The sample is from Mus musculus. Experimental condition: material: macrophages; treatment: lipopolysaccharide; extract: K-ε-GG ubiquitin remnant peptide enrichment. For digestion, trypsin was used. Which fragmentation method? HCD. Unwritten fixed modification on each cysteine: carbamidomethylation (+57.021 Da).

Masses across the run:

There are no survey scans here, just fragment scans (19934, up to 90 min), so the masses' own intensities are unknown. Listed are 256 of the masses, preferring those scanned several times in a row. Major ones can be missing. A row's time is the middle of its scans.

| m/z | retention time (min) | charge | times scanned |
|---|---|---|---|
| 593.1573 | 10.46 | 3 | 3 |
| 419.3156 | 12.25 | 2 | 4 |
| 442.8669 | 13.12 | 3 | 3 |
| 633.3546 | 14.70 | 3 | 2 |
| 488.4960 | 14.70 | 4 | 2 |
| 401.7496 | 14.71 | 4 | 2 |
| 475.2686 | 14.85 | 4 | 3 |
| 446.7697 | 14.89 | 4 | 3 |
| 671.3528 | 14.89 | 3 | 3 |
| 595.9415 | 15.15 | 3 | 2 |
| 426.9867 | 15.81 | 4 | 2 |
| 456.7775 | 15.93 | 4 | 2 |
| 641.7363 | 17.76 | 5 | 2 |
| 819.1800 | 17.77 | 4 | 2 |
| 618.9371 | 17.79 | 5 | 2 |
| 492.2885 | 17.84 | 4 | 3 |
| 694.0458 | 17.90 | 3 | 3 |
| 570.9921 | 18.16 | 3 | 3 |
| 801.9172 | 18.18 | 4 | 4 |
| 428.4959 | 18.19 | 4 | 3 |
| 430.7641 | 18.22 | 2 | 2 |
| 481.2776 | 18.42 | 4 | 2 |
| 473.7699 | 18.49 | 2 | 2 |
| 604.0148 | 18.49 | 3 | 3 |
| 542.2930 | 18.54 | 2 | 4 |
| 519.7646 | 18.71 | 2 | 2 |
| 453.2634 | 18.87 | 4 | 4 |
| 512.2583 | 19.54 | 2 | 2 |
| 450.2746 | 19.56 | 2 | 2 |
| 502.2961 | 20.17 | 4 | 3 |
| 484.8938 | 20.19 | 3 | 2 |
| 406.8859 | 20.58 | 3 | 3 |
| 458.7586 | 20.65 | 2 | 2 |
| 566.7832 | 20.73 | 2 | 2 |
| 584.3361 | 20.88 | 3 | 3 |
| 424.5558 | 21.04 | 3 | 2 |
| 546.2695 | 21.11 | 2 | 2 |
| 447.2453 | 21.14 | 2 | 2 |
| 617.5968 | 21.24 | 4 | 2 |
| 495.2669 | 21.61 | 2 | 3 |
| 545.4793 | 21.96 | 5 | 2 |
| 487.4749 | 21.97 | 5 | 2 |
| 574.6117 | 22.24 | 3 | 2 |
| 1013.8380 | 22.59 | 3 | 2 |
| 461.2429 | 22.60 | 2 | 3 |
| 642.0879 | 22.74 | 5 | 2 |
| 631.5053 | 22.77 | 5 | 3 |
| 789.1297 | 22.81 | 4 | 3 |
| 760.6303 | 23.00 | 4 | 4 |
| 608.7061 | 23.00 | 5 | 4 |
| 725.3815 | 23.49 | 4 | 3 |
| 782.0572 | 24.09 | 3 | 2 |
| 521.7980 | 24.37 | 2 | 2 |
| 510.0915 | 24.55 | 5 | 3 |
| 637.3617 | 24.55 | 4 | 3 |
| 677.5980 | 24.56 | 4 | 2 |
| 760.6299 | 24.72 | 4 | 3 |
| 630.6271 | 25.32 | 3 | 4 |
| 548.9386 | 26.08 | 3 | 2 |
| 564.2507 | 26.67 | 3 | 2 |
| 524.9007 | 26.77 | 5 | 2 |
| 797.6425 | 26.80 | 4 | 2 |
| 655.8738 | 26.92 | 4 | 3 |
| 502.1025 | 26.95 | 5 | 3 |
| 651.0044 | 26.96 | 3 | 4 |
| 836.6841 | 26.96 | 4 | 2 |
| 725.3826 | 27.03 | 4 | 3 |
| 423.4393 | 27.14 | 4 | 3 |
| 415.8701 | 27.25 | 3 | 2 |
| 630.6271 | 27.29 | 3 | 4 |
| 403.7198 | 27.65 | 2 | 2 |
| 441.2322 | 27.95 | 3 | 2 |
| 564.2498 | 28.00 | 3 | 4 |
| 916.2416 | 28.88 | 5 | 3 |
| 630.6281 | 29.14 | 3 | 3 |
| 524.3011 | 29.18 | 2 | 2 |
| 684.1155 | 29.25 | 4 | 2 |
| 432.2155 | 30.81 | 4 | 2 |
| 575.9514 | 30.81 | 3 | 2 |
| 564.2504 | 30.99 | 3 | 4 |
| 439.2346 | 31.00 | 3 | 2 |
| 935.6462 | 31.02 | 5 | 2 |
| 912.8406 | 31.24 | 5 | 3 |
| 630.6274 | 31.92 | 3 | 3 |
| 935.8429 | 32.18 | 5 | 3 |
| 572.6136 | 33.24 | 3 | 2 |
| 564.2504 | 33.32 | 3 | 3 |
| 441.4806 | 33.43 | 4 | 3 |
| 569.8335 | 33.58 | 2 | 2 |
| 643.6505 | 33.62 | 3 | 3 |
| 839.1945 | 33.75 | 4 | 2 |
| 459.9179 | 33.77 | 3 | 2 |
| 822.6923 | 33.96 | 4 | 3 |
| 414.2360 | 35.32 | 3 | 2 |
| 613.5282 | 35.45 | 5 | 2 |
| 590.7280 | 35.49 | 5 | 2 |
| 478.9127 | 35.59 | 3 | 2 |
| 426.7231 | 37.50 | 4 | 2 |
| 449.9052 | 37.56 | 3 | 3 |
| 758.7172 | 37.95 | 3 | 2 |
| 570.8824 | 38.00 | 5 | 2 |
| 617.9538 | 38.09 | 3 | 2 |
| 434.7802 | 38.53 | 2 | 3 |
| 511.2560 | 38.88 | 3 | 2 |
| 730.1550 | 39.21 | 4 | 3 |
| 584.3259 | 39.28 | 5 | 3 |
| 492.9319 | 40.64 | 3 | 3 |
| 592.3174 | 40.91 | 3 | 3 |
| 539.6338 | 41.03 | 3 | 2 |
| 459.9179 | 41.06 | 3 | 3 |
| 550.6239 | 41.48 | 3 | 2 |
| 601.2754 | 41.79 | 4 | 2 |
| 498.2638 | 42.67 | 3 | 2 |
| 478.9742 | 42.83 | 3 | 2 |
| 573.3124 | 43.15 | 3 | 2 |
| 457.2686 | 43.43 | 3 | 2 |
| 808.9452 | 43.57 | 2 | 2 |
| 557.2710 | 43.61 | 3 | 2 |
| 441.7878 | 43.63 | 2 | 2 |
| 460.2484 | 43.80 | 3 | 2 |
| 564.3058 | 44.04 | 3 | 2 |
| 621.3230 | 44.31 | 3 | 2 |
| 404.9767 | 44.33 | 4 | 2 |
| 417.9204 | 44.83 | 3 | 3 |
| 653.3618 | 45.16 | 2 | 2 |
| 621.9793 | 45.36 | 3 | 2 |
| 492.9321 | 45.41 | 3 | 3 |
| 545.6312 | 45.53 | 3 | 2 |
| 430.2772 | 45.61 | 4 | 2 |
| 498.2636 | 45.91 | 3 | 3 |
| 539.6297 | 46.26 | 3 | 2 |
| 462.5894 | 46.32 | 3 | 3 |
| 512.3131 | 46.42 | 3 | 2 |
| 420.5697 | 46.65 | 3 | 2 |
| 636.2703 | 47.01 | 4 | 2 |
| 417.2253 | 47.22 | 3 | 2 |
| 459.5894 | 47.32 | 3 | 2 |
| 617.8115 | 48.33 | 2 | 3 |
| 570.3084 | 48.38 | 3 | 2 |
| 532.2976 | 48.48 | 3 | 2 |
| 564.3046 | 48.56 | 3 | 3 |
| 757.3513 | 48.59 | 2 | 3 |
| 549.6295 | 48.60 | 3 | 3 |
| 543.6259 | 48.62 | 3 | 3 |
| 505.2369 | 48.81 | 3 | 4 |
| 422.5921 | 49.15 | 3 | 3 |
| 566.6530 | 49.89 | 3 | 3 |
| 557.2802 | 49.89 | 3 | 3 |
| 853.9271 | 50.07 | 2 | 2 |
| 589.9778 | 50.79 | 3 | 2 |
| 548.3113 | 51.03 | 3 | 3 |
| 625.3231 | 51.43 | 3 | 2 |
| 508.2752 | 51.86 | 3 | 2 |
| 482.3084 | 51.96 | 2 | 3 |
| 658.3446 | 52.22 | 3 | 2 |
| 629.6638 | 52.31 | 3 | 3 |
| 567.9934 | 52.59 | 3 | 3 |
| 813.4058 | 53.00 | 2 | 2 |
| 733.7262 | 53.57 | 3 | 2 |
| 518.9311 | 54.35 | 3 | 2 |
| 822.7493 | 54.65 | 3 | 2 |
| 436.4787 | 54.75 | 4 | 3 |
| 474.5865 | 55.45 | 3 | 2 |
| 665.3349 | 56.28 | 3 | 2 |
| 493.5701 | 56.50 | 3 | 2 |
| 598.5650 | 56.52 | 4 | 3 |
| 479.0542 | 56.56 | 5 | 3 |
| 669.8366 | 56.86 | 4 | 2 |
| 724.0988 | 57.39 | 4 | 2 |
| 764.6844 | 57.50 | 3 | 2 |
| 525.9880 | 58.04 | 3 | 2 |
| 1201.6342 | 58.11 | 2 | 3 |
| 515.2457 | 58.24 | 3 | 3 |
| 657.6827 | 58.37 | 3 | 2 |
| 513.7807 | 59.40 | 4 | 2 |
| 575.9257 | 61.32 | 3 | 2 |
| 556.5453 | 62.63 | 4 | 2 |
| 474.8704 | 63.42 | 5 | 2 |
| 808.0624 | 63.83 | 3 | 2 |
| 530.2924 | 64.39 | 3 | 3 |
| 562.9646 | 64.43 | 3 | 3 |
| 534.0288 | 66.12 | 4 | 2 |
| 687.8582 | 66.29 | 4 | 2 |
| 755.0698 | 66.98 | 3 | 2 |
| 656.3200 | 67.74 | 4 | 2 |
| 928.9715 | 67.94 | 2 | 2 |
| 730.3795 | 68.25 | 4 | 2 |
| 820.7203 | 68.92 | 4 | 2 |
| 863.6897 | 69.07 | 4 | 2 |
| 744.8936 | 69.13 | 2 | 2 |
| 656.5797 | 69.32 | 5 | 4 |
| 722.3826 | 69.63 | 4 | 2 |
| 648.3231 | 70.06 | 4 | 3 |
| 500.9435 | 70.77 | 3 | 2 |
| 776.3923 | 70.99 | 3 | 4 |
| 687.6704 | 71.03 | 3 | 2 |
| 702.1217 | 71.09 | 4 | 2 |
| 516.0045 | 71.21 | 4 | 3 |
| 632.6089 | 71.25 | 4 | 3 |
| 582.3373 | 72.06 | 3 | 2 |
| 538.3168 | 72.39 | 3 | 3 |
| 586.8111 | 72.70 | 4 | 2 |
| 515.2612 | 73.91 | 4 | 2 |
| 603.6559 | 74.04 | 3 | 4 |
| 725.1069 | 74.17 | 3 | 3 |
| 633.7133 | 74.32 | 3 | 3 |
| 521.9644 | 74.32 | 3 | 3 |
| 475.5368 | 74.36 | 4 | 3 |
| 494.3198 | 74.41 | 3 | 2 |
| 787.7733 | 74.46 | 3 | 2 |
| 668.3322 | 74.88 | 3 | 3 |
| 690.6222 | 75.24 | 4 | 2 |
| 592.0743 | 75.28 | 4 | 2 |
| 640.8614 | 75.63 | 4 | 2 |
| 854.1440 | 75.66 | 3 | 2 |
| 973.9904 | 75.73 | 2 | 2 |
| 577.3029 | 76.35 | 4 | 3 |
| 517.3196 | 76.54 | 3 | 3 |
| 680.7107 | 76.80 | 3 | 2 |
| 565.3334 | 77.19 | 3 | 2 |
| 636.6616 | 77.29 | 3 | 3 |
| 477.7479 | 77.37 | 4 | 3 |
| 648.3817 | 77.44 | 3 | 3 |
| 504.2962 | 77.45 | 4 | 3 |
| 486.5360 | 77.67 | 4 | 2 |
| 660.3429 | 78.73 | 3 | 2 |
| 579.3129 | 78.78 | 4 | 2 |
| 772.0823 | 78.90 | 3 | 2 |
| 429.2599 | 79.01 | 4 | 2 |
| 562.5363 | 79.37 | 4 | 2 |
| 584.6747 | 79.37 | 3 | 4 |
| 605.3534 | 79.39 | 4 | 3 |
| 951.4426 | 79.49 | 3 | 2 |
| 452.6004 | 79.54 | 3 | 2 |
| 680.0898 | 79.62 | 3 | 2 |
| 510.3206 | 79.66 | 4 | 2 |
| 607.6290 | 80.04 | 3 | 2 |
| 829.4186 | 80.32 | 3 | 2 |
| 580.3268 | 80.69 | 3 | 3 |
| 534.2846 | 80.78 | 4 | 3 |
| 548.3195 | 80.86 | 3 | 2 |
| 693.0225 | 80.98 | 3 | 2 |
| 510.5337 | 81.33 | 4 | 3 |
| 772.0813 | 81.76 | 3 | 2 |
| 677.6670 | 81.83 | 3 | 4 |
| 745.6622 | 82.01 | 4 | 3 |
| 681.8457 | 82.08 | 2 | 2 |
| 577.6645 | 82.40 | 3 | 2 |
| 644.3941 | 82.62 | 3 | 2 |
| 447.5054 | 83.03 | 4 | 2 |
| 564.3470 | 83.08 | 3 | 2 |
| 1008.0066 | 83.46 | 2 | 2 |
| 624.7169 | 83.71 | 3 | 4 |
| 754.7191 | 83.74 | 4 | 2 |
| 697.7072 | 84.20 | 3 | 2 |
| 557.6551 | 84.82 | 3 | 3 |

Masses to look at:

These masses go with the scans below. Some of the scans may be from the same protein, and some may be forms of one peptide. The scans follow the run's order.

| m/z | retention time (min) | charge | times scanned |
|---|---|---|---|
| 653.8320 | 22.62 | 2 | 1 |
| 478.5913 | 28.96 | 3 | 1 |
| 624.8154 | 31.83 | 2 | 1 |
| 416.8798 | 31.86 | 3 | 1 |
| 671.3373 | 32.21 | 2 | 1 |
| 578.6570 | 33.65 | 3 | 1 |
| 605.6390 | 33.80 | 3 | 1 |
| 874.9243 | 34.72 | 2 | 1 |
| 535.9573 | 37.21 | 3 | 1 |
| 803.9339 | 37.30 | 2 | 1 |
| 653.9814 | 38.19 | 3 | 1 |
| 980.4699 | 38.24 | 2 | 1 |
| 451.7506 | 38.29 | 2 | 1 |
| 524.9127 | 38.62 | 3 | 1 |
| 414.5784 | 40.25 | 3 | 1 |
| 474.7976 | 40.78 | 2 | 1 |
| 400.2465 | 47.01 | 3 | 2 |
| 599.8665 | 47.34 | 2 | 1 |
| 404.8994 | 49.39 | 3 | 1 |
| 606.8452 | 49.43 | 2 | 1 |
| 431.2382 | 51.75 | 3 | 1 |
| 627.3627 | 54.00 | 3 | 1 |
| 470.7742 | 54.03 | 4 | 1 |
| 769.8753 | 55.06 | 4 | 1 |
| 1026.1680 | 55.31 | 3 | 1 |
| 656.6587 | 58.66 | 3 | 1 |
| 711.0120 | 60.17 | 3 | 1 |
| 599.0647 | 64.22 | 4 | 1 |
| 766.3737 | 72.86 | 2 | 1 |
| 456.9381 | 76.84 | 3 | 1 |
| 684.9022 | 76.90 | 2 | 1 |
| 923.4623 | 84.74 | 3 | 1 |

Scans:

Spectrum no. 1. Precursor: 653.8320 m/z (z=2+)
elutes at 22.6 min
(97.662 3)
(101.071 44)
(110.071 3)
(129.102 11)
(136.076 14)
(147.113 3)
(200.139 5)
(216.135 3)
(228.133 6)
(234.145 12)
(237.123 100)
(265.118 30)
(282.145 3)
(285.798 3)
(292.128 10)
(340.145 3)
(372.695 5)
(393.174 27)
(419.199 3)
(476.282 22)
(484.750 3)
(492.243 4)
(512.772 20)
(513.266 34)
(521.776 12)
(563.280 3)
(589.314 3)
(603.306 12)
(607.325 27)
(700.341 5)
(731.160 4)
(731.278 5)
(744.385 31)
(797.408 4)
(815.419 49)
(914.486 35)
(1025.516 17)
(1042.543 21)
Peak labels: 101.071 imm. Q, 110.071 imm. H, 129.102 y_1-H2O, 136.076 imm. Y, 147.113 y_1, 200.139 int QV-CO, 216.135 y_2-H2O, 228.133 int QV, 234.145 y_2, 237.123 a_2, 265.118 b_2, 292.128 int YQ, 340.145 int AHM, 372.695 y_5++, 393.174 b_3, 476.282 y_3, 492.243 b_4, 512.772 y_8-H2O++, 513.266 y_8-NH3++, 521.776 y_8++, 563.280 b_5, 589.314 y_4-H2O, 603.306 y_9++, 607.325 y_4, 700.341 b_6, 744.385 y_5, 797.408 y_6-H2O, 815.419 y_6, 914.486 y_7, 1025.516 y_8-NH3, 1042.543 y_8
Call: TYQVAHMK(gg)SK, firm
Source protein: Multidrug resistance-associated protein 1 (Abcc1, O35379)

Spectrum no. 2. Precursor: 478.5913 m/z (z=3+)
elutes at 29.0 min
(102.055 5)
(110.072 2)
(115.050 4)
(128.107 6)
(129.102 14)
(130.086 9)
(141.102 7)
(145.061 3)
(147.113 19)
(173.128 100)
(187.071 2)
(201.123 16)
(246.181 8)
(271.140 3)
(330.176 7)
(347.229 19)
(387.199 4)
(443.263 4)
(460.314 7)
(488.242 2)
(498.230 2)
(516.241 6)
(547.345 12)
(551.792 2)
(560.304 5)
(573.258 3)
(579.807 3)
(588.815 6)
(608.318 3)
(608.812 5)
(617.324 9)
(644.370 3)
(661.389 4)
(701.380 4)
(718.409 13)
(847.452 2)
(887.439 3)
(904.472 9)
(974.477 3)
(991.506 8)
Peak labels: 102.055 imm. E, 129.102 y_1-H2O, 130.086 y_1-NH3, 145.061 int SG, 147.113 y_1, 173.128 a_2, 187.071 int GE, 201.123 b_2, 246.181 y_2, 330.176 int K(gg)S, 347.229 y_3, 387.199 int K(gg)SG, 443.263 b_3, 460.314 y_4, 516.241 int K(gg)SGE, 547.345 y_5, 608.318 y_11-H2O++, 608.812 y_11-NH3++, 617.324 y_11++, 661.389 y_6, 701.380 y_7-NH3, 718.409 y_7, 847.452 y_8, 904.472 y_9, 974.477 y_10-NH3, 991.506 y_10
Call: SIK(gg)SGEGNSITVK, firm
Source protein: Multidrug resistance-associated protein 1 (Abcc1, O35379)

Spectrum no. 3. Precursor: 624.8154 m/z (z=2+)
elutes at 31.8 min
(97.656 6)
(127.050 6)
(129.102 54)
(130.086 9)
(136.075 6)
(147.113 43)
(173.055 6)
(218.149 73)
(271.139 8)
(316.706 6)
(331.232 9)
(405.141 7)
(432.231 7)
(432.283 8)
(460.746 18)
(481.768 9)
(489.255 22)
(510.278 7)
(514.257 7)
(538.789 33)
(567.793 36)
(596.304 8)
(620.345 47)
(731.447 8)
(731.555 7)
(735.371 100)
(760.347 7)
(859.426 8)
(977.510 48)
Peak labels: 129.102 y_1-H2O, 130.086 y_1-NH3, 147.113 y_1, 173.055 b_2, 218.149 y_2, 331.232 y_3, 405.141 int DGMT, 432.283 y_4, 489.255 y_8++, 514.257 b_4, 538.789 y_9++, 596.304 y_10++, 620.345 y_6, 735.371 y_7, 977.510 y_8
Call: GDVK(gg)DGMTIAK, firm
Source protein: Aldehyde dehydrogenase, mitochondrial (Aldh2, P47738)

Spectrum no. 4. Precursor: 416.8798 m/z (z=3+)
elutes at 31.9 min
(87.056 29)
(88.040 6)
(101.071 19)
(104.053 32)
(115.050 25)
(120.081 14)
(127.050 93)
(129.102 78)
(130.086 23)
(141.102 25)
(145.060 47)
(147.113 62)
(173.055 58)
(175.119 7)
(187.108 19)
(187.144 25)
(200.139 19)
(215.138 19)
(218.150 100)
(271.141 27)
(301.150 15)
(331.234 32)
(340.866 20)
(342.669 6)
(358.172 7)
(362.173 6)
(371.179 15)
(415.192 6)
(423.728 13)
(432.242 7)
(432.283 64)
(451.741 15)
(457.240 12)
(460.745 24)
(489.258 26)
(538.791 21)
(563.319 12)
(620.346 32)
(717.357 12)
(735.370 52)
Same neutral mass as scan 3, in a different charge state and at about the same time. Shared peaks include that scan's y_1, y_2, y_3, y_4, y_6, y_7, y_8++ and y_9++.
Peak labels: 88.040 imm. D, 104.053 imm. M, 129.102 y_1-H2O, 130.086 y_1-NH3, 145.060 a_2, 147.113 y_1, 173.055 b_2, 187.144 int TI-CO, 200.139 y_2-H2O, 215.138 int TI, 218.150 y_2, 331.234 y_3, 358.172 int K(gg)D, 415.192 int K(gg)DG, 432.283 y_4, 457.240 int DVK(gg), 489.258 y_8++, 538.791 y_9++, 563.319 y_5, 620.346 y_6, 717.357 y_7-H2O, 735.370 y_7
Call: GDVK(gg)DGMTIAK, firm
Source protein: Aldehyde dehydrogenase, mitochondrial (Aldh2, P47738)

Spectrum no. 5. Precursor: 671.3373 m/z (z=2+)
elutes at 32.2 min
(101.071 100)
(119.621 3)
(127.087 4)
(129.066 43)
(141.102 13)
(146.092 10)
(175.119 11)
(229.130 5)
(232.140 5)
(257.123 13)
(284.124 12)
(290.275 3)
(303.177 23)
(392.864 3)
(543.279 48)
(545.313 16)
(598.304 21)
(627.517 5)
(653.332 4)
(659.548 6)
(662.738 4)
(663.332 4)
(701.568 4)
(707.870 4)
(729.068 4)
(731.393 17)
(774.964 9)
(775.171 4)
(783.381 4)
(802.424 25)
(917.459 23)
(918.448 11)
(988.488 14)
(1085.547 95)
Peak labels: 101.071 a_2, 129.066 b_2, 175.119 y_1, 229.130 a_3, 232.140 y_2, 257.123 b_3, 284.124 int PAD, 303.177 y_3, 543.279 y_9++, 545.313 y_4, 598.304 y_10-H2O++, 731.393 y_5, 783.381 int PADAWK(gg), 802.424 y_6, 917.459 y_7, 988.488 y_8, 1085.547 y_9
Call: GAQPADAWK(gg)AGR, firm
Source protein: GTP cyclohydrolase 1 (Gch1, Q05915)

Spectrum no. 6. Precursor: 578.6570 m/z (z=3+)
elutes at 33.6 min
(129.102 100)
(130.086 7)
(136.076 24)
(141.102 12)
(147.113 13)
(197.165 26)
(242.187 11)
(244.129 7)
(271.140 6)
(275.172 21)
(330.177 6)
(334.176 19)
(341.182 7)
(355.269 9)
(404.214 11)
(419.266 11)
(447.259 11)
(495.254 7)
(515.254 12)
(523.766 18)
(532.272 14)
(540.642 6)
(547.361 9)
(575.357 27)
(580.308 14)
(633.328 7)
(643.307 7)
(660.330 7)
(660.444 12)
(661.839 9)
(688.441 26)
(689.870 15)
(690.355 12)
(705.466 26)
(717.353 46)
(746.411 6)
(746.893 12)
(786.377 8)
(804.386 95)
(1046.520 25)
Peak labels: 129.102 y_1-H2O, 130.086 y_1-NH3, 136.076 imm. Y, 147.113 y_1, 242.187 b_2, 275.172 y_3, 330.177 int K(gg)S, 334.176 int LGY, 355.269 b_3, 404.214 y_4, 447.259 int ILGY, 515.254 int K(gg)SGQ, 523.766 y_9++, 532.272 y_5, 547.361 a_5, 575.357 b_5, 580.308 y_10++, 643.307 y_6-NH3, 660.330 y_6, 660.444 a_6, 661.839 y_11++, 688.441 b_6, 690.355 y_12++, 717.353 y_7, 746.893 y_13++, 786.377 y_8-H2O, 804.386 y_8, 1046.520 y_9
Call: KILGYIK(gg)SGQQEGAK, firm
Source protein: Aldehyde dehydrogenase, mitochondrial (Aldh2, P47738)

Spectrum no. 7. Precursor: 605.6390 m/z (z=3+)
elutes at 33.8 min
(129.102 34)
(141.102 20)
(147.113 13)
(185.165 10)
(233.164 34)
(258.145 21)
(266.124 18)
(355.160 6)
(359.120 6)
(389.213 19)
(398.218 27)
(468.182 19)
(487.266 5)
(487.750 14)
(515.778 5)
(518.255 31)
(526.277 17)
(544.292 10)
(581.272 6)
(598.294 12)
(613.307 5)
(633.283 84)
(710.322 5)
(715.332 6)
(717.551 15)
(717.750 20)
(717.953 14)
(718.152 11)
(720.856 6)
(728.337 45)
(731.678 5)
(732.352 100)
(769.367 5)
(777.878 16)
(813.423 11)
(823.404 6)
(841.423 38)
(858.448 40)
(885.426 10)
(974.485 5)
Peak labels: 129.102 y_1-H2O, 147.113 y_1, 233.164 a_2, 258.145 y_2-NH3, 266.124 int HQ, 359.120 int DEN, 389.213 y_3, 398.218 b_3, 468.182 int HQSD, 487.750 y_7++, 518.255 y_4, 526.277 b_4, 544.292 y_8++, 613.307 b_5, 633.283 y_5, 710.322 b_6-H2O, 715.332 y_6-NH3, 728.337 b_6, 732.352 y_6, 769.367 y_12-NH3++, 777.878 y_12++, 813.423 a_7, 823.404 b_7-H2O, 841.423 b_7, 974.485 y_7
Call: FIHQSDLK(gg)VDENQK, firm
Source protein: Multidrug resistance-associated protein 1 (Abcc1, O35379)

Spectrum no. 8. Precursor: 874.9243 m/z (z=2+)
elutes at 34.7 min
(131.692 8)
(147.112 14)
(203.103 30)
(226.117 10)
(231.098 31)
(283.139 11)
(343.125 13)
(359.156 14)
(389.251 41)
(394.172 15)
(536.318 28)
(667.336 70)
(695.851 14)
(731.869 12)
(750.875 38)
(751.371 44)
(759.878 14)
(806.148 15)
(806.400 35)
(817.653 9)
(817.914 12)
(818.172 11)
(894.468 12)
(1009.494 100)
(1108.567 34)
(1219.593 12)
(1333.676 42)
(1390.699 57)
Peak labels: 147.112 y_1, 203.103 a_2, 226.117 int PQ, 231.098 b_2, 283.139 int QGP, 359.156 b_3, 389.251 y_2, 536.318 y_3, 667.336 y_10++, 695.851 y_11++, 750.875 y_12-H2O++, 751.371 y_12-NH3++, 759.878 y_12++, 894.468 y_6, 1009.494 y_7, 1108.567 y_8, 1219.593 y_9-NH3, 1333.676 y_10, 1390.699 y_11
Call: TEQGPQVDETQFK(gg)K, firm
Source protein: Aldehyde dehydrogenase, mitochondrial (Aldh2, P47738)

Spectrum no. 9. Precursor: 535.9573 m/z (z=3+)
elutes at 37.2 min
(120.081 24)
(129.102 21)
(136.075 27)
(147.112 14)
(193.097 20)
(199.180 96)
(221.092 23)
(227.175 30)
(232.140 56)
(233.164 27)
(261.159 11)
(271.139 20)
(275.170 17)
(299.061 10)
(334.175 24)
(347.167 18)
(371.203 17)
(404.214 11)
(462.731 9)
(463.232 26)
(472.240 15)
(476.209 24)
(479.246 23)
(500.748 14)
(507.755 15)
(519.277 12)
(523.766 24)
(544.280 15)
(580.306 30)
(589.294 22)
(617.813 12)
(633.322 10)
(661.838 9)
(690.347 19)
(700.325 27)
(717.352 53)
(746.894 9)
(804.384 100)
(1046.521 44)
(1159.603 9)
Relative to scan 6, the neutral mass is about 128.10 Da lighter. Recurring here: scan 6's y_7, y_8, y_9, y_9++, y_10++, y_11++, y_12++ and y_13++. Moved by the same mass: scan 6's b_3 to 227.175 (b_2 here).
Peak labels: 129.102 y_1-H2O, 136.075 imm. Y, 147.112 y_1, 193.097 int GY-CO, 199.180 a_2, 221.092 int GY, 227.175 b_2, 275.170 y_3, 334.175 int LGY, 404.214 y_4, 523.766 y_9++, 580.306 y_10++, 661.838 y_11++, 690.347 y_12++, 700.325 y_7-NH3, 717.352 y_7, 746.894 y_13++, 804.384 y_8, 1046.521 y_9, 1159.603 y_10
Call: ILGYIK(gg)SGQQEGAK, firm
Source protein: Aldehyde dehydrogenase, mitochondrial (Aldh2, P47738)

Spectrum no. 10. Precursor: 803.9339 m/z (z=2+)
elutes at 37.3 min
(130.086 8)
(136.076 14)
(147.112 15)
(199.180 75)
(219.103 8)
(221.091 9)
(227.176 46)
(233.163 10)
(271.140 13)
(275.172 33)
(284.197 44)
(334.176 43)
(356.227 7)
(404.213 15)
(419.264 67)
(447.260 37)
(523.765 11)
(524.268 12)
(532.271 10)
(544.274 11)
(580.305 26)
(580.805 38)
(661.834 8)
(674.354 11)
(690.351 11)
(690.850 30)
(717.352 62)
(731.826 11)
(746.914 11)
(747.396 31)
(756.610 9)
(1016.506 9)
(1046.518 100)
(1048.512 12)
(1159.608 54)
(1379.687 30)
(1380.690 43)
Peak labels: 130.086 y_1-NH3, 136.076 imm. Y, 147.112 y_1, 199.180 a_2, 221.091 int GY, 227.176 b_2, 275.172 y_3, 284.197 b_3, 334.176 int LGY, 356.227 int IK(gg), 404.213 y_4, 419.264 a_4, 447.260 b_4, 523.765 y_9++, 524.268 y_9++ iso1, 532.271 y_5, 580.305 y_10++, 580.805 y_10++ iso1, 661.834 y_11++, 690.351 y_12++, 690.850 y_12++ iso1, 717.352 y_7, 1046.518 y_9, 1159.608 y_10, 1379.687 y_12, 1380.690 y_12 iso1
Call: ILGYIK(gg)SGQQEGAK via the M+1 peak, firm
Source protein: Aldehyde dehydrogenase, mitochondrial (Aldh2, P47738)

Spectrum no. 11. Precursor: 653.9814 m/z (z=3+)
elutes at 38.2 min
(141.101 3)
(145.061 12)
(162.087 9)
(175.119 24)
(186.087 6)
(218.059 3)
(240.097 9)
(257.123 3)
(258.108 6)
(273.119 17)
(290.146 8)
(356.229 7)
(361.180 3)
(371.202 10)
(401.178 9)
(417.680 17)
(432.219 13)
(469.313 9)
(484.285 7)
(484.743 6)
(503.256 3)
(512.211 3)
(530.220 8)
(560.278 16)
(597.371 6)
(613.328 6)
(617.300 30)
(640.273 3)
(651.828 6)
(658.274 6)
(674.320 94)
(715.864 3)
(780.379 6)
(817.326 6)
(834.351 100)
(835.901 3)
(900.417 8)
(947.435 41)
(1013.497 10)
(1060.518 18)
Peak labels: 145.061 b_2, 175.119 y_1, 186.087 int GQ, 218.059 int CG, 240.097 int QE-H2O, 257.123 int QQ, 258.108 int QE, 273.119 b_3, 290.146 y_2, 356.229 int K(gg)L, 361.180 y_3, 371.202 int GAK(gg), 401.178 b_4, 417.680 y_9++, 432.219 y_4, 469.313 int K(gg)LL, 484.285 int GAK(gg)L, 503.256 y_5, 512.211 b_5-H2O, 530.220 b_5, 560.278 y_6, 617.300 y_7, 640.273 b_7-H2O, 651.828 y_12++, 658.274 b_7, 674.320 y_8, 715.864 y_14++, 780.379 y_15++, 817.326 y_9-NH3, 834.351 y_9, 835.901 b_17++, 900.417 b_8, 947.435 y_10, 1013.497 b_9, 1060.518 y_11
Call: SGQQEGAK(gg)LLCGGGAAADR, firm
Source protein: Aldehyde dehydrogenase, mitochondrial (Aldh2, P47738)

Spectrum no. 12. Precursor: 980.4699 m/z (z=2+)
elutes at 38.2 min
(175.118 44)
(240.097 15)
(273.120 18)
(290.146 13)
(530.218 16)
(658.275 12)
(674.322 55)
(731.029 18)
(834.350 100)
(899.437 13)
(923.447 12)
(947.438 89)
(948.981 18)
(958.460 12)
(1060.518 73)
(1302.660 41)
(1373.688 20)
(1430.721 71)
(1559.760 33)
The same neutral mass as scan 11, at another charge and at about the same time. The peaks in common include that scan's b_5, b_7, y_1, y_2, y_8, y_9, y_10 and y_11.
Peak labels: 175.118 y_1, 273.120 b_3, 290.146 y_2, 530.218 b_5, 658.275 b_7, 674.322 y_8, 834.350 y_9, 899.437 y_17-H2O++, 947.438 y_10, 1060.518 y_11, 1302.660 y_12, 1373.688 y_13, 1430.721 y_14, 1559.760 y_15
Call: SGQQEGAK(gg)LLCGGGAAADR, firm
Source protein: Aldehyde dehydrogenase, mitochondrial (Aldh2, P47738)

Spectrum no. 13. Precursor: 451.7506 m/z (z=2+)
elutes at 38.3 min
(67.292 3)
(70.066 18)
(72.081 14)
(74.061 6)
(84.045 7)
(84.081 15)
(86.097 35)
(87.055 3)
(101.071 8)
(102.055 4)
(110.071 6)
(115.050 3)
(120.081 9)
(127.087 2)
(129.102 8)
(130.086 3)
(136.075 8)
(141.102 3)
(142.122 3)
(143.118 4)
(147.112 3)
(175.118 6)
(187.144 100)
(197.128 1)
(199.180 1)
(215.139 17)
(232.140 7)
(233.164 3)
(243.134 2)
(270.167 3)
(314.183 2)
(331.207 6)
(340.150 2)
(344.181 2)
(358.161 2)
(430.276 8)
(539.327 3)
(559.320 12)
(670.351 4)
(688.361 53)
Peak labels: 72.081 imm. V, 74.061 a_1, 84.045 imm. E-H2O, 86.097 imm. L/I, 102.055 imm. E, 175.118 y_1, 187.144 a_2, 197.128 b_2-H2O, 215.139 b_2, 232.140 y_2, 243.134 int IE, 314.183 y_3-NH3, 331.207 y_3, 340.150 int EEV-H2O, 344.181 b_3, 358.161 int EEV, 430.276 y_4, 559.320 y_5, 670.351 y_6-H2O, 688.361 y_6
Call: TIEEVVGR, firm
Source protein: Aldehyde dehydrogenase, mitochondrial (Aldh2, P47738)

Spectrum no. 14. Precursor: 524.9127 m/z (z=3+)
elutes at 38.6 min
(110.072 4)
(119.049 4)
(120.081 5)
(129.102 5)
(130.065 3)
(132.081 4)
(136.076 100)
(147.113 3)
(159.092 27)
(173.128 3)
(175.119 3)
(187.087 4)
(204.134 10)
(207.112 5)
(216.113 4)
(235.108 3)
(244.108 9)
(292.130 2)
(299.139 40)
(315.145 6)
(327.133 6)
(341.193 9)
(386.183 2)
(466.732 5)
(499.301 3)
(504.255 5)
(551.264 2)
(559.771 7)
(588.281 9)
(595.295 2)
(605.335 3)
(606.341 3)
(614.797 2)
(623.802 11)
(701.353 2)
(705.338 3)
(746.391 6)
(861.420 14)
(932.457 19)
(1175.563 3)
Peak labels: 110.072 imm. H, 129.102 y_1-H2O, 136.076 imm. Y, 147.113 y_1, 159.092 imm. W, 204.134 y_2, 207.112 int YA-CO, 216.113 int GW-CO, 235.108 int YA, 244.108 int GW, 292.130 int YAG, 299.139 a_2, 315.145 int AGW, 327.133 b_2, 341.193 y_3, 386.183 int AGWA, 466.732 y_7++, 504.255 y_4, 551.264 y_8-NH3++, 559.771 y_8++, 588.281 y_9++, 614.797 y_10-H2O++, 623.802 y_10++, 705.338 y_11++, 746.391 y_5, 861.420 y_6, 932.457 y_7, 1175.563 y_9
Call: YYAGWADK(gg)YHGK, firm
Source protein: Aldehyde dehydrogenase, mitochondrial (Aldh2, P47738)

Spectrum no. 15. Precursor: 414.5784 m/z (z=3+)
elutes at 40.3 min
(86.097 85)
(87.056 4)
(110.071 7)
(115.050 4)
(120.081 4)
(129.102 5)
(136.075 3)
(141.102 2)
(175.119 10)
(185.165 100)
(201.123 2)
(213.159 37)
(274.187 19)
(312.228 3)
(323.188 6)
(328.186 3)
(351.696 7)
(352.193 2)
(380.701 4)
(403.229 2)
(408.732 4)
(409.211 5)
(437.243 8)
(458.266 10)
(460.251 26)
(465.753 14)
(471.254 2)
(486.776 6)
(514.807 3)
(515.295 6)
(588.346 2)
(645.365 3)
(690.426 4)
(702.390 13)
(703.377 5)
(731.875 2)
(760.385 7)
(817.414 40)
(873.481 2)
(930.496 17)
Peak labels: 86.097 imm. L/I, 175.119 y_1, 185.165 a_2, 213.159 b_2, 274.187 y_2, 312.228 b_3, 328.186 int VLD, 351.696 y_5++, 403.229 y_3, 409.211 y_6++, 460.251 y_4, 465.753 y_7++, 471.254 int LDK(gg), 702.390 y_5, 817.414 y_6, 930.496 y_7
Call: VIVLDK(gg)GEVR, firm
Source protein: Multidrug resistance-associated protein 1 (Abcc1, O35379)

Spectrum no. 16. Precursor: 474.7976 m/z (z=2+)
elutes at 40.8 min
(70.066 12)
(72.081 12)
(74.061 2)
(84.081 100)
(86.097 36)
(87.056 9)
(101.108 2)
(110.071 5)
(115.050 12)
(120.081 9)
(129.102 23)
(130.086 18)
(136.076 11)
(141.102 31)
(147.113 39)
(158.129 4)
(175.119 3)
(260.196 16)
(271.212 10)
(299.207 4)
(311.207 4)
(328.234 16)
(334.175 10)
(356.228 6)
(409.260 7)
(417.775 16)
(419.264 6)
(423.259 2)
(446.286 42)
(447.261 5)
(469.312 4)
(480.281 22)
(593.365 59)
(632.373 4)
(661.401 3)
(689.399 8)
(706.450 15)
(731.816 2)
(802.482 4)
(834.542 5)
Peak labels: 84.081 imm. K-NH3, 86.097 imm. L/I, 101.108 imm. K, 129.102 y_1-H2O, 130.086 y_1-NH3, 136.076 imm. Y, 147.113 y_1, 260.196 y_2, 328.234 a_2, 334.175 int LGY, 356.228 b_2, 423.259 y_3, 447.261 int ILGY, 469.312 b_3, 480.281 y_4, 593.365 y_5, 661.401 a_5, 689.399 b_5, 706.450 y_6, 802.482 b_6
Call: K(gg)ILGYIK, good; or K(gg)LLGYLK, speculative
Source protein: Aldehyde dehydrogenase, mitochondrial (Aldh2, P47738) (or a close relative)

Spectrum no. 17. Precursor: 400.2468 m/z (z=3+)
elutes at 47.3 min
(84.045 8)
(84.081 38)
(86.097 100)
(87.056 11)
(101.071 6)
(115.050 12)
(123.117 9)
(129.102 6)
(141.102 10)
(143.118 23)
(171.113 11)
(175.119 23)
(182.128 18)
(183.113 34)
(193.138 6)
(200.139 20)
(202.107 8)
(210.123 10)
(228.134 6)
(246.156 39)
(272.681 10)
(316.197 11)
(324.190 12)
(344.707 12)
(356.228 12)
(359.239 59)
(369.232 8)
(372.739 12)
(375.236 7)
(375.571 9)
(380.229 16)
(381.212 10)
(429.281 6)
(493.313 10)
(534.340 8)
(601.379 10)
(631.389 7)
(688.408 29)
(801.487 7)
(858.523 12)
Peak labels: 84.045 imm. Q-NH3, 86.097 imm. L/I, 101.071 a_1, 143.118 int LG-CO, 171.113 int LG, 175.119 y_1, 200.139 a_2, 210.123 b_2-H2O, 228.134 b_2, 246.156 y_2, 324.190 b_3-NH3, 344.707 y_5++, 356.228 int K(gg)L, 359.239 y_3, 380.229 b_4-H2O, 381.212 b_4-NH3, 493.313 b_5-H2O, 601.379 y_4, 688.408 y_5, 801.487 y_6, 858.523 y_7
Call: QVLGLSK(gg)LAR, firm
Source protein: GTP cyclohydrolase 1 (Gch1, Q05915)

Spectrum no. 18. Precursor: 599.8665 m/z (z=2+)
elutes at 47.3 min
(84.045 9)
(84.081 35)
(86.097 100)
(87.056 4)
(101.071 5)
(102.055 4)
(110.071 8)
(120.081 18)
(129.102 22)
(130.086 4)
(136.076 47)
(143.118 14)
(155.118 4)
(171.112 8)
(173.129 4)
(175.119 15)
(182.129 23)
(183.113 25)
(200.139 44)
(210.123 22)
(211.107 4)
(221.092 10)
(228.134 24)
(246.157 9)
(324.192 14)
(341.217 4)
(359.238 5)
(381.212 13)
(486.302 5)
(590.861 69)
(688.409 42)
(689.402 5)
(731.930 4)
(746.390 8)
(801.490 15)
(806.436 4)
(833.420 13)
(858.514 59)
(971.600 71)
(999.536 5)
Same neutral mass as scan 17, in a different charge state and at about the same time. Shared peaks include that scan's b_2, y_1, y_2, y_3, y_5, y_6 and y_7.
Peak labels: 84.045 imm. Q-NH3, 86.097 imm. L/I, 101.071 a_1, 143.118 int LG-CO, 171.112 int LG, 175.119 y_1, 200.139 a_2, 210.123 b_2-H2O, 211.107 b_2-NH3, 228.134 b_2, 246.157 y_2, 324.192 b_3-NH3, 341.217 b_3, 359.238 y_3, 381.212 b_4-NH3, 486.302 y_8++, 590.861 p-H2O++, 688.409 y_5, 801.490 y_6, 858.514 y_7, 971.600 y_8
Call: QVLGLSK(gg)LAR, firm
Source protein: GTP cyclohydrolase 1 (Gch1, Q05915)

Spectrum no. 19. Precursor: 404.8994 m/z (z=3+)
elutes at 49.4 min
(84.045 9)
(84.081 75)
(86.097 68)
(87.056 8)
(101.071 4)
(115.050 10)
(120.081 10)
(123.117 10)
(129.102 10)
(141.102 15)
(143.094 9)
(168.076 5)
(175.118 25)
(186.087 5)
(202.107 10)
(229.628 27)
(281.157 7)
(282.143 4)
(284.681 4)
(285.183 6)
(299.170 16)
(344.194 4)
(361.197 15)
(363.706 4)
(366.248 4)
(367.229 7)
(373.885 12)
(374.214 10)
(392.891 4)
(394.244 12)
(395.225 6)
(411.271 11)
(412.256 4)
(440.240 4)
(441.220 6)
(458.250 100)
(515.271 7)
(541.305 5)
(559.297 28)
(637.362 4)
Peak labels: 84.045 imm. Q-NH3, 86.097 imm. L/I, 101.071 a_1, 168.076 b_2-H2O, 175.118 y_1, 186.087 b_2, 229.628 y_3++, 281.157 b_3-H2O, 282.143 b_3-NH3, 299.170 b_3, 344.194 int K(gg)T, 361.197 y_2, 394.244 b_4-H2O, 395.225 b_4-NH3, 412.256 b_4, 440.240 y_3-H2O, 441.220 y_3-NH3, 458.250 y_3, 559.297 y_4, 637.362 b_5-NH3
Call: QGLLK(gg)TPWR, firm
Source protein: GTP cyclohydrolase 1 (Gch1, Q05915)

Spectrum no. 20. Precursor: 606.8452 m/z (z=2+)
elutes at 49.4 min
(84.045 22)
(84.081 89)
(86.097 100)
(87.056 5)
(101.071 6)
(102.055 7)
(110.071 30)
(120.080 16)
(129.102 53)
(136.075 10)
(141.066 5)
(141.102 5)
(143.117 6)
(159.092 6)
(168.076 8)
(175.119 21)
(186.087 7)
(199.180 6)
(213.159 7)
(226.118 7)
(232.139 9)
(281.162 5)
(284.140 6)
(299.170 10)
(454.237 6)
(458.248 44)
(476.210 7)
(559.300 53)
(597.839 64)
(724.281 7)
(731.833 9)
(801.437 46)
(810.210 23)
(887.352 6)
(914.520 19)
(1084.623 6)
The same neutral mass as scan 19, at another charge and at about the same time. The peaks in common include that scan's b_2, b_3, y_1, y_3 and y_4.
Peak labels: 84.045 imm. Q-NH3, 86.097 imm. L/I, 101.071 a_1, 159.092 imm. W, 168.076 b_2-H2O, 175.119 y_1, 186.087 b_2, 281.162 b_3-H2O, 284.140 int PW, 299.170 b_3, 458.248 y_3, 559.300 y_4, 597.839 p-H2O++, 801.437 y_5, 914.520 y_6, 1084.623 y_8
Call: QGLLK(gg)TPWR, firm
Source protein: GTP cyclohydrolase 1 (Gch1, Q05915)

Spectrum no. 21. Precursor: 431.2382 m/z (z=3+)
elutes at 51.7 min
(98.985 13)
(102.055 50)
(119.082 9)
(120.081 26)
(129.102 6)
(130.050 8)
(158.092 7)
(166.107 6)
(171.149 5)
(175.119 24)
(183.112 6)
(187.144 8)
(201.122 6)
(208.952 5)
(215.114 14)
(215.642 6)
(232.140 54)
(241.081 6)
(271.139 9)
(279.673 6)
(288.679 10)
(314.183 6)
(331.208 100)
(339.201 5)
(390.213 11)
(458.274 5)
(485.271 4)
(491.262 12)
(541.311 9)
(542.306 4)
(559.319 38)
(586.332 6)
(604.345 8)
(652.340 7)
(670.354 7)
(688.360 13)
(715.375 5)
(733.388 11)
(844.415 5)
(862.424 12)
Against scan 13, the neutral mass is about 389.21 Da heavier. Shared peaks include that scan's y_1, y_2, y_3, y_5 and y_6. Shifted by that mass: scan 13's b_2 to 604.345 (b_4 here), b_3 to 733.388 (b_5 here).
Peak labels: 102.055 imm. E, 120.081 imm. F, 158.092 y_1-NH3, 166.107 y_3++, 175.119 y_1, 215.114 y_2-NH3, 215.642 y_4++, 232.140 y_2, 314.183 y_3-NH3, 331.208 y_3, 390.213 b_2, 491.262 b_3, 541.311 y_5-H2O, 559.319 y_5, 586.332 b_4-H2O, 604.345 b_4, 670.354 y_6-H2O, 688.360 y_6, 715.375 b_5-H2O, 733.388 b_5, 844.415 b_6-H2O, 862.424 b_6
Call: FK(gg)TIEEVVGR, firm
Source protein: Aldehyde dehydrogenase, mitochondrial (Aldh2, P47738)

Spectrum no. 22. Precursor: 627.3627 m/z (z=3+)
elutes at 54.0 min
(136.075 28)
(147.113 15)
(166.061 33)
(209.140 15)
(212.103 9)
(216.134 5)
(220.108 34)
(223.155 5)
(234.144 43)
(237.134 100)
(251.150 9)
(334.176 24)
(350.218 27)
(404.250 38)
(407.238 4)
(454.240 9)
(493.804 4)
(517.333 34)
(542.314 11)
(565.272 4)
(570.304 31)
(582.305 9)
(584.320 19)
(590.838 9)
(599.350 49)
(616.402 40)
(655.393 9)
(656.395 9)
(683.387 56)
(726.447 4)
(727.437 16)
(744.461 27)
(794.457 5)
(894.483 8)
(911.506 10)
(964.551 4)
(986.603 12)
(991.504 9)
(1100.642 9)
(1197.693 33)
Peak labels: 136.075 imm. Y, 147.113 y_1, 209.140 a_2, 212.103 int PN, 216.134 y_2-H2O, 223.155 int HI-CO, 234.144 y_2, 237.134 b_2, 251.150 int HI, 334.176 int IGY, 350.218 b_3, 404.250 y_4, 407.238 b_4, 454.240 int PNK(gg), 493.804 y_8++, 517.333 y_5, 542.314 y_9-NH3++, 570.304 b_5, 590.838 y_10-NH3++, 599.350 y_10++, 616.402 y_6, 655.393 a_6, 683.387 b_6, 726.447 y_7-H2O, 727.437 y_7-NH3, 744.461 y_7, 894.483 b_8, 986.603 y_8, 1100.642 y_9, 1197.693 y_10
Call: VHIGYLPNK(gg)QVLGLSK, firm
Source protein: GTP cyclohydrolase 1 (Gch1, Q05915)

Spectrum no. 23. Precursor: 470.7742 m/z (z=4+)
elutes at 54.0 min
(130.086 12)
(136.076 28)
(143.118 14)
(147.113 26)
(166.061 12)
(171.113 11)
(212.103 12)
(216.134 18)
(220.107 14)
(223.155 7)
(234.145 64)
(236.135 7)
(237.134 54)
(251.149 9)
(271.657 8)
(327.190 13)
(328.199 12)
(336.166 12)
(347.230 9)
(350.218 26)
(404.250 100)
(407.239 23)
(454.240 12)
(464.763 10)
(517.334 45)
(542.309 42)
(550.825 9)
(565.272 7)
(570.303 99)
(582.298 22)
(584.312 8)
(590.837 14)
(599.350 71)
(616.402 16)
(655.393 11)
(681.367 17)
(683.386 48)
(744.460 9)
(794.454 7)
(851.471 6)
Same neutral mass as scan 22, at another charge and at about the same time. Shared peaks include scan 22's b_6, y_1, y_2, y_4, y_5, y_6, y_7 and y_10++.
Peak labels: 130.086 y_1-NH3, 136.076 imm. Y, 143.118 int IG-CO, 147.113 y_1, 171.113 int IG, 212.103 int PN, 216.134 y_2-H2O, 223.155 int HI-CO, 234.145 y_2, 237.134 b_2, 251.149 int HI, 347.230 y_3, 350.218 b_3, 404.250 y_4, 407.239 b_4, 454.240 int PNK(gg), 517.334 y_5, 542.309 y_9-NH3++, 550.825 y_9++, 570.303 b_5, 582.298 int PNK(gg)Q, 584.312 int NK(gg)QV, 590.837 y_10-NH3++, 599.350 y_10++, 616.402 y_6, 655.393 a_6, 681.367 int PNK(gg)QV, 683.386 b_6, 744.460 y_7, 794.454 int PNK(gg)QVL
Call: VHIGYLPNK(gg)QVLGLSK, firm
Source protein: GTP cyclohydrolase 1 (Gch1, Q05915)

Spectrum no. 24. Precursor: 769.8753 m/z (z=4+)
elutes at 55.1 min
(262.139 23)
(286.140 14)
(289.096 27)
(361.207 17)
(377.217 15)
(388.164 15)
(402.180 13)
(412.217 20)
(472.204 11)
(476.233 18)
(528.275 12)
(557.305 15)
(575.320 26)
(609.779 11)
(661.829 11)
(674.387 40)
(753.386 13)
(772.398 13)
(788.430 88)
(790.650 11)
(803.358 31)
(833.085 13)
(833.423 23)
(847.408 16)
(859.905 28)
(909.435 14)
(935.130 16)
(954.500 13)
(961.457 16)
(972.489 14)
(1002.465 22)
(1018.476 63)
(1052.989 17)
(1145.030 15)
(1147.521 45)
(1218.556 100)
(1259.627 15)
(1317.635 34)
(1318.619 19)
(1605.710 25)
Peak labels: 262.139 y_2, 286.140 int PST, 289.096 int CQ, 361.207 y_3, 377.217 b_3, 388.164 int CQV, 402.180 int ICQ, 412.217 int PTVN, 472.204 int PSTGE, 476.233 y_4, 528.275 b_10-H2O++, 557.305 b_5-H2O, 575.320 b_5, 609.779 y_10++, 674.387 b_6, 788.430 b_7, 803.358 y_13++, 847.408 y_6, 859.905 y_14++, 909.435 y_15++, 954.500 b_9-H2O, 961.457 y_7, 1002.465 y_17++, 1018.476 y_8, 1052.989 y_18++, 1145.030 y_20++, 1147.521 y_9, 1218.556 y_10, 1259.627 b_12, 1317.635 y_11, 1605.710 y_13
Call: KTFPTVNPSTGEVICQVAEGNK(gg)EDVDK, firm
Source protein: Aldehyde dehydrogenase, mitochondrial (Aldh2, P47738)

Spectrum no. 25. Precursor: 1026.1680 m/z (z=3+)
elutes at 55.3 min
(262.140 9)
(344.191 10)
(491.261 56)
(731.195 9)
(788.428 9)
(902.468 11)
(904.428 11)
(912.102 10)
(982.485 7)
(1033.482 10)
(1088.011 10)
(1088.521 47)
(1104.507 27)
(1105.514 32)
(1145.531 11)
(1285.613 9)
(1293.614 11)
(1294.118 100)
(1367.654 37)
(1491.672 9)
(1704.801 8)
Peak labels: 262.140 y_2, 344.191 b_2, 491.261 b_3, 788.428 b_6, 902.468 b_7, 904.428 y_8, 982.485 b_8-NH3, 1033.482 y_9, 1088.011 y_20++, 1104.507 y_10, 1105.514 y_10 iso1, 1293.614 y_24++, 1491.672 y_13
Call: K(gg)TFPTVNPSTGEVICQVAEGNKEDVDK, good
Source protein: Aldehyde dehydrogenase, mitochondrial (Aldh2, P47738)

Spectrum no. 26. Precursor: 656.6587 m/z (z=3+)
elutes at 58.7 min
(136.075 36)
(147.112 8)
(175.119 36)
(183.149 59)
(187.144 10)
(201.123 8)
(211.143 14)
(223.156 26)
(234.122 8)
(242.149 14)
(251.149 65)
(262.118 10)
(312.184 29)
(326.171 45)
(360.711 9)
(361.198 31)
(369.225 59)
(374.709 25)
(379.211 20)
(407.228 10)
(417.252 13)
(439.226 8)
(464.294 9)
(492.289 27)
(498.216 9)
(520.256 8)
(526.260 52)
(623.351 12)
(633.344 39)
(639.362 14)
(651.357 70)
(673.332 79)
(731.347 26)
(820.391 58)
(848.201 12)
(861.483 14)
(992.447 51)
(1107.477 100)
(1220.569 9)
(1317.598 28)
Peak labels: 136.075 imm. Y, 175.119 y_1, 183.149 int IP-CO, 211.143 int IP, 326.171 int PID, 374.709 b_6++, 439.226 y_3, 498.216 int PIDGD, 520.256 b_4-H2O, 526.260 y_4, 633.344 b_5-H2O, 651.357 b_5, 673.332 y_5, 820.391 y_6, 861.483 b_7, 992.447 y_8, 1107.477 y_9, 1220.569 y_10, 1317.598 y_11
Call: HGK(gg)TIPIDGDFFSYTR, firm
Source protein: Aldehyde dehydrogenase, mitochondrial (Aldh2, P47738)

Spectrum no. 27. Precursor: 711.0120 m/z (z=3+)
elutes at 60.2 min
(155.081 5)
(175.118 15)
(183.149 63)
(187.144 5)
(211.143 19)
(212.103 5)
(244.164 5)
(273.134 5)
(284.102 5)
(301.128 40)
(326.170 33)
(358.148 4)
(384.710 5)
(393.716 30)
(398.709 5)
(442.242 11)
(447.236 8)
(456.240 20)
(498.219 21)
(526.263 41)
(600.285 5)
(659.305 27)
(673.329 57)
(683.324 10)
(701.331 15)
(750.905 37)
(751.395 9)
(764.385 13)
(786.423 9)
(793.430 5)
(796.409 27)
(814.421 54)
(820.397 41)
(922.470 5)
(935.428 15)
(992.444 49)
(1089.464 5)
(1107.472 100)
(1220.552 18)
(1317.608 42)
Relative to scan 26, the neutral mass is about 163.06 Da heavier. The peaks in common include scan 26's y_1, y_4, y_5, y_6, y_8, y_9, y_10 and y_11. Shifted by that mass, divided by the ion's charge: scan 26's b_5 to 814.421 (b_6 here), b_6++ to 456.240 (b_7++ here).
Peak labels: 175.118 y_1, 183.149 int IP-CO, 211.143 int IP, 273.134 a_2, 301.128 b_2, 326.170 int PID, 358.148 b_3, 398.709 b_6-H2O++, 447.236 b_7-H2O++, 456.240 b_7++, 498.219 int PIDGD, 526.263 y_4, 600.285 b_4, 659.305 y_11++, 673.329 y_5, 683.324 b_5-H2O, 701.331 b_5, 786.423 a_6, 796.409 b_6-H2O, 814.421 b_6, 820.397 y_6, 935.428 y_7, 992.444 y_8, 1089.464 y_9-H2O, 1107.472 y_9, 1220.552 y_10, 1317.608 y_11
Call: YHGK(gg)TIPIDGDFFSYTR, firm
Source protein: Aldehyde dehydrogenase, mitochondrial (Aldh2, P47738)

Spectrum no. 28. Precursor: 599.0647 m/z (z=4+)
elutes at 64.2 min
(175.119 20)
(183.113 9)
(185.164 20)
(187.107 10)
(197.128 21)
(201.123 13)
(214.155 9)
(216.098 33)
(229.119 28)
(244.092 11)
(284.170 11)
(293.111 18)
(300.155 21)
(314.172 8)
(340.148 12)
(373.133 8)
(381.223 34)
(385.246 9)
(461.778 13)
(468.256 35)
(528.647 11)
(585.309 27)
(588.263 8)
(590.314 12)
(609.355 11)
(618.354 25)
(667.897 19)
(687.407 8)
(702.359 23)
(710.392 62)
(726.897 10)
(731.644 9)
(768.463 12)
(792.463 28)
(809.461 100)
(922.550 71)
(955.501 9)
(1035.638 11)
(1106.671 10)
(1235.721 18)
Peak labels: 201.123 int LD-CO, 216.098 int SQ, 229.119 int LD, 244.092 int NE, 284.170 y_2, 300.155 int VEA, 314.172 int EAL, 373.133 int NEE, 381.223 y_3, 461.778 y_7++, 468.256 y_4, 588.263 b_6, 609.355 y_10-H2O++, 618.354 y_10++, 667.897 y_11++, 710.392 y_5, 809.461 y_6, 922.550 y_7, 1035.638 y_8, 1106.671 y_9, 1235.721 y_10
Call: GSSQLDVNEEVEALIVK(gg)SPHK, firm
Source protein: Multidrug resistance-associated protein 1 (Abcc1, O35379)

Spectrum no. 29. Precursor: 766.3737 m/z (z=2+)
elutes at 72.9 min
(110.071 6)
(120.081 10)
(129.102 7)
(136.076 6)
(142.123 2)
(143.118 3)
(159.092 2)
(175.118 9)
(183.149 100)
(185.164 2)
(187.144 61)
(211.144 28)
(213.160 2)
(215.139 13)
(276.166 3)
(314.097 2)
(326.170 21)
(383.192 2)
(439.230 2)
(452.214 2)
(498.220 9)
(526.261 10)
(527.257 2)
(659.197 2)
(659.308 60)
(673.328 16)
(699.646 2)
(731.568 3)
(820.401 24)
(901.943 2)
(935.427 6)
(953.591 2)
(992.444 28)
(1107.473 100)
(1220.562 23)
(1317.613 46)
Compared with scan 26, this peptide measures about 436.22 Da lighter. Shared peaks include that scan's y_3, y_4, y_5, y_6, y_8, y_9, y_10 and y_11. Shifted by that mass: scan 26's b_5 to 215.139 (b_2 here).
Peak labels: 120.081 imm. F, 136.076 imm. Y, 175.118 y_1, 183.149 int IP-CO, 187.144 a_2, 211.144 int IP, 215.139 b_2, 276.166 y_2, 326.170 int PID, 383.192 int PIDG, 439.230 y_3, 498.220 int PIDGD, 526.261 y_4, 659.308 y_11++, 673.328 y_5, 820.401 y_6, 935.427 y_7, 992.444 y_8, 1107.473 y_9, 1220.562 y_10, 1317.613 y_11
Call: TIPIDGDFFSYTR, firm
Source protein: Aldehyde dehydrogenase, mitochondrial (Aldh2, P47738)

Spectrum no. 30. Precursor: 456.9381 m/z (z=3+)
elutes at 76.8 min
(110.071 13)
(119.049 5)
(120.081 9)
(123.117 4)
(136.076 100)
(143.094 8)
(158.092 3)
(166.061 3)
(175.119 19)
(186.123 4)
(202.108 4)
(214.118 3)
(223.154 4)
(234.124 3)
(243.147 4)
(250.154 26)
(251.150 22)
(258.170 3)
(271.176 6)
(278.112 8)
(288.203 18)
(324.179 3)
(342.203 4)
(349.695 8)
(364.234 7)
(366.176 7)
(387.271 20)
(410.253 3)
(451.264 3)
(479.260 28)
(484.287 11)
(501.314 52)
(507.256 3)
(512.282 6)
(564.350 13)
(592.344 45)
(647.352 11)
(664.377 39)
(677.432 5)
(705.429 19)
Peak labels: 110.071 imm. H, 136.076 imm. Y, 158.092 y_1-NH3, 175.119 y_1, 186.123 int NV-CO, 214.118 int NV, 223.154 a_2, 251.150 b_2, 271.176 y_2-NH3, 278.112 int YN, 288.203 y_2, 324.179 y_5-NH3++, 342.203 int LDL, 364.234 b_3, 366.176 int HLD, 387.271 y_3, 451.264 p-NH3+++, 479.260 b_4, 484.287 y_4-NH3, 501.314 y_4, 564.350 a_5, 592.344 b_5, 647.352 y_5-NH3, 664.377 y_5, 677.432 a_6, 705.429 b_6
Call: LHLDLLYNVLR, firm
Source protein: Multidrug resistance-associated protein 1 (Abcc1, O35379)

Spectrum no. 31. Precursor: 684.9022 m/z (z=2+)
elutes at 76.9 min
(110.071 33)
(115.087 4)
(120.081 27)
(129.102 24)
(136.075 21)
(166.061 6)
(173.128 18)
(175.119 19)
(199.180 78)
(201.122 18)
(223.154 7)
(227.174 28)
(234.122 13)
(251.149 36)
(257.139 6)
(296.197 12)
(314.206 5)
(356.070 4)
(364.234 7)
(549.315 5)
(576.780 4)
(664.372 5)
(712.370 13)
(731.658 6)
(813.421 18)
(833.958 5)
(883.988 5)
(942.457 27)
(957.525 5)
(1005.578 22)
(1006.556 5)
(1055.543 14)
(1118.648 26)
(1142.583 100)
Same neutral mass as scan 30, at another charge and at about the same time. Recurring here: scan 30's b_2, b_3, y_1 and y_5.
Peak labels: 110.071 imm. H, 136.075 imm. Y, 175.119 y_1, 223.154 a_2, 251.149 b_2, 364.234 b_3, 664.372 y_5, 1005.578 y_8, 1118.648 y_9
Call: LHLDLLYNVLR, good
Source protein: Multidrug resistance-associated protein 1 (Abcc1, O35379)

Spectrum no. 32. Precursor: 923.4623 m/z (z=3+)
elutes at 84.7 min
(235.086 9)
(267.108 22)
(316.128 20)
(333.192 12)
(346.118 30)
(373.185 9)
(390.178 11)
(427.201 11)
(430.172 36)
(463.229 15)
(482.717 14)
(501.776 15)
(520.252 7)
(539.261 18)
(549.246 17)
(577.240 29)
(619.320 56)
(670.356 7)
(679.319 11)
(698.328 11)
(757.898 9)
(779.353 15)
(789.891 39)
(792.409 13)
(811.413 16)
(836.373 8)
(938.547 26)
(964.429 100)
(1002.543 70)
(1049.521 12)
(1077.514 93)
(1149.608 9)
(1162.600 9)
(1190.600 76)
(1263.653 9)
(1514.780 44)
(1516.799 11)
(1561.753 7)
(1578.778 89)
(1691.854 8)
Peak labels: 267.108 b_2, 316.128 int PW(diox), 333.192 y_2, 346.118 int CGQ, 390.178 b_7++, 430.172 int PW(diox)N, 463.229 b_4, 482.717 b_9++, 501.776 y_8++, 520.252 b_5, 539.261 b_10++, 577.240 int PW(diox)NF, 619.320 b_6, 670.356 int PLLM(ox)QA, 679.319 y_5, 779.353 b_7, 789.891 y_12++, 792.409 y_6, 836.373 b_8, 938.547 y_8-CH4SO, 964.429 b_9, 1002.543 y_8, 1049.521 a_10, 1077.514 b_10, 1149.608 y_9, 1162.600 a_11, 1190.600 b_11, 1263.653 y_10, 1514.780 y_12-CH4SO, 1561.753 y_12-NH3, 1578.778 y_12, 1691.854 y_13
Call: HEPVGVCGQIIPW(diox)NFPLLM(ox)QAWK, good
Source protein: Aldehyde dehydrogenase, mitochondrial (Aldh2, P47738)

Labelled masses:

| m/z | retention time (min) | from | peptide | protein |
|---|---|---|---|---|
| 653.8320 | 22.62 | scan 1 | TYQVAHMK(gg)SK | Abcc1 |
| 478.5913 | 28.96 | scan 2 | SIK(gg)SGEGNSITVK | Abcc1 |
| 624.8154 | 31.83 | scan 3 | GDVK(gg)DGMTIAK | Aldh2 |
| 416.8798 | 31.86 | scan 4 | GDVK(gg)DGMTIAK | Aldh2 |
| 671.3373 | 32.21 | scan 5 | GAQPADAWK(gg)AGR | Gch1 |
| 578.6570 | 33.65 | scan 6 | KILGYIK(gg)SGQQEGAK | Aldh2 |
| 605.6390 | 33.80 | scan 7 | FIHQSDLK(gg)VDENQK | Abcc1 |
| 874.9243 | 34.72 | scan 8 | TEQGPQVDETQFK(gg)K | Aldh2 |
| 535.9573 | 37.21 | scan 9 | ILGYIK(gg)SGQQEGAK | Aldh2 |
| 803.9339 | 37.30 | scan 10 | ILGYIK(gg)SGQQEGAK via the M+1 peak | Aldh2 |
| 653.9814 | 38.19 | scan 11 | SGQQEGAK(gg)LLCGGGAAADR | Aldh2 |
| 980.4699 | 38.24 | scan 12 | SGQQEGAK(gg)LLCGGGAAADR | Aldh2 |
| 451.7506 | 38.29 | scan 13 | TIEEVVGR | Aldh2 |
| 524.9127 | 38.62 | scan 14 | YYAGWADK(gg)YHGK | Aldh2 |
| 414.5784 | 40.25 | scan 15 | VIVLDK(gg)GEVR | Abcc1 |
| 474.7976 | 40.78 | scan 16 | K(gg)ILGYIK | Aldh2 (or a close relative) |
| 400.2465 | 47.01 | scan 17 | QVLGLSK(gg)LAR | Gch1 |
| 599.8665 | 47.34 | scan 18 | QVLGLSK(gg)LAR | Gch1 |
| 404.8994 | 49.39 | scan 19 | QGLLK(gg)TPWR | Gch1 |
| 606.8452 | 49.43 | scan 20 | QGLLK(gg)TPWR | Gch1 |
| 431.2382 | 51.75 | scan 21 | FK(gg)TIEEVVGR | Aldh2 |
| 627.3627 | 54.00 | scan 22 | VHIGYLPNK(gg)QVLGLSK | Gch1 |
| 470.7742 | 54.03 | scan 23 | VHIGYLPNK(gg)QVLGLSK | Gch1 |
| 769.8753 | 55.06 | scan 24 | KTFPTVNPSTGEVICQVAEGNK(gg)EDVDK | Aldh2 |
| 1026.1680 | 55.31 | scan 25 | K(gg)TFPTVNPSTGEVICQVAEGNKEDVDK | Aldh2 |
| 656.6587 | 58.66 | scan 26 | HGK(gg)TIPIDGDFFSYTR | Aldh2 |
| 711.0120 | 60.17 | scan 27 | YHGK(gg)TIPIDGDFFSYTR | Aldh2 |
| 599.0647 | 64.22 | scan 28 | GSSQLDVNEEVEALIVK(gg)SPHK | Abcc1 |
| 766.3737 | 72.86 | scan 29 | TIPIDGDFFSYTR | Aldh2 |
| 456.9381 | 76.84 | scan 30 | LHLDLLYNVLR | Abcc1 |
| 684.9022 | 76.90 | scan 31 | LHLDLLYNVLR | Abcc1 |
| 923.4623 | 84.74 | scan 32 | HEPVGVCGQIIPW(diox)NFPLLM(ox)QAWK | Aldh2 |

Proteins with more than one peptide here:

- Scans 1, 2, 7, 15, 28, 30 and 31: 6 peptides of Multidrug resistance-associated protein 1 (Abcc1, O35379). These scans cover residues 288-308, 490-499, 635-647, 1045-1055, 1171-1184 and 1494-1503 of its 1528 residues.
- Scans 3, 4, 6, 8, 9, 10, 11, 12, 13, 14, 16, 21, 24, 25, 26, 27, 29 and 32: 14 peptides of Aldehyde dehydrogenase, mitochondrial (Aldh2, P47738). These scans cover residues 54-80, 150-197, 358-396, 406-416 and 429-438 of its 519 residues. 1 of the peptides could also come from a close relative.
- Scans 5, 17, 18, 19, 20, 22 and 23: 4 peptides of GTP cyclohydrolase 1 (Gch1, Q05915). These scans cover residues 37-48, 80-88 and 143-161 of its 241 residues.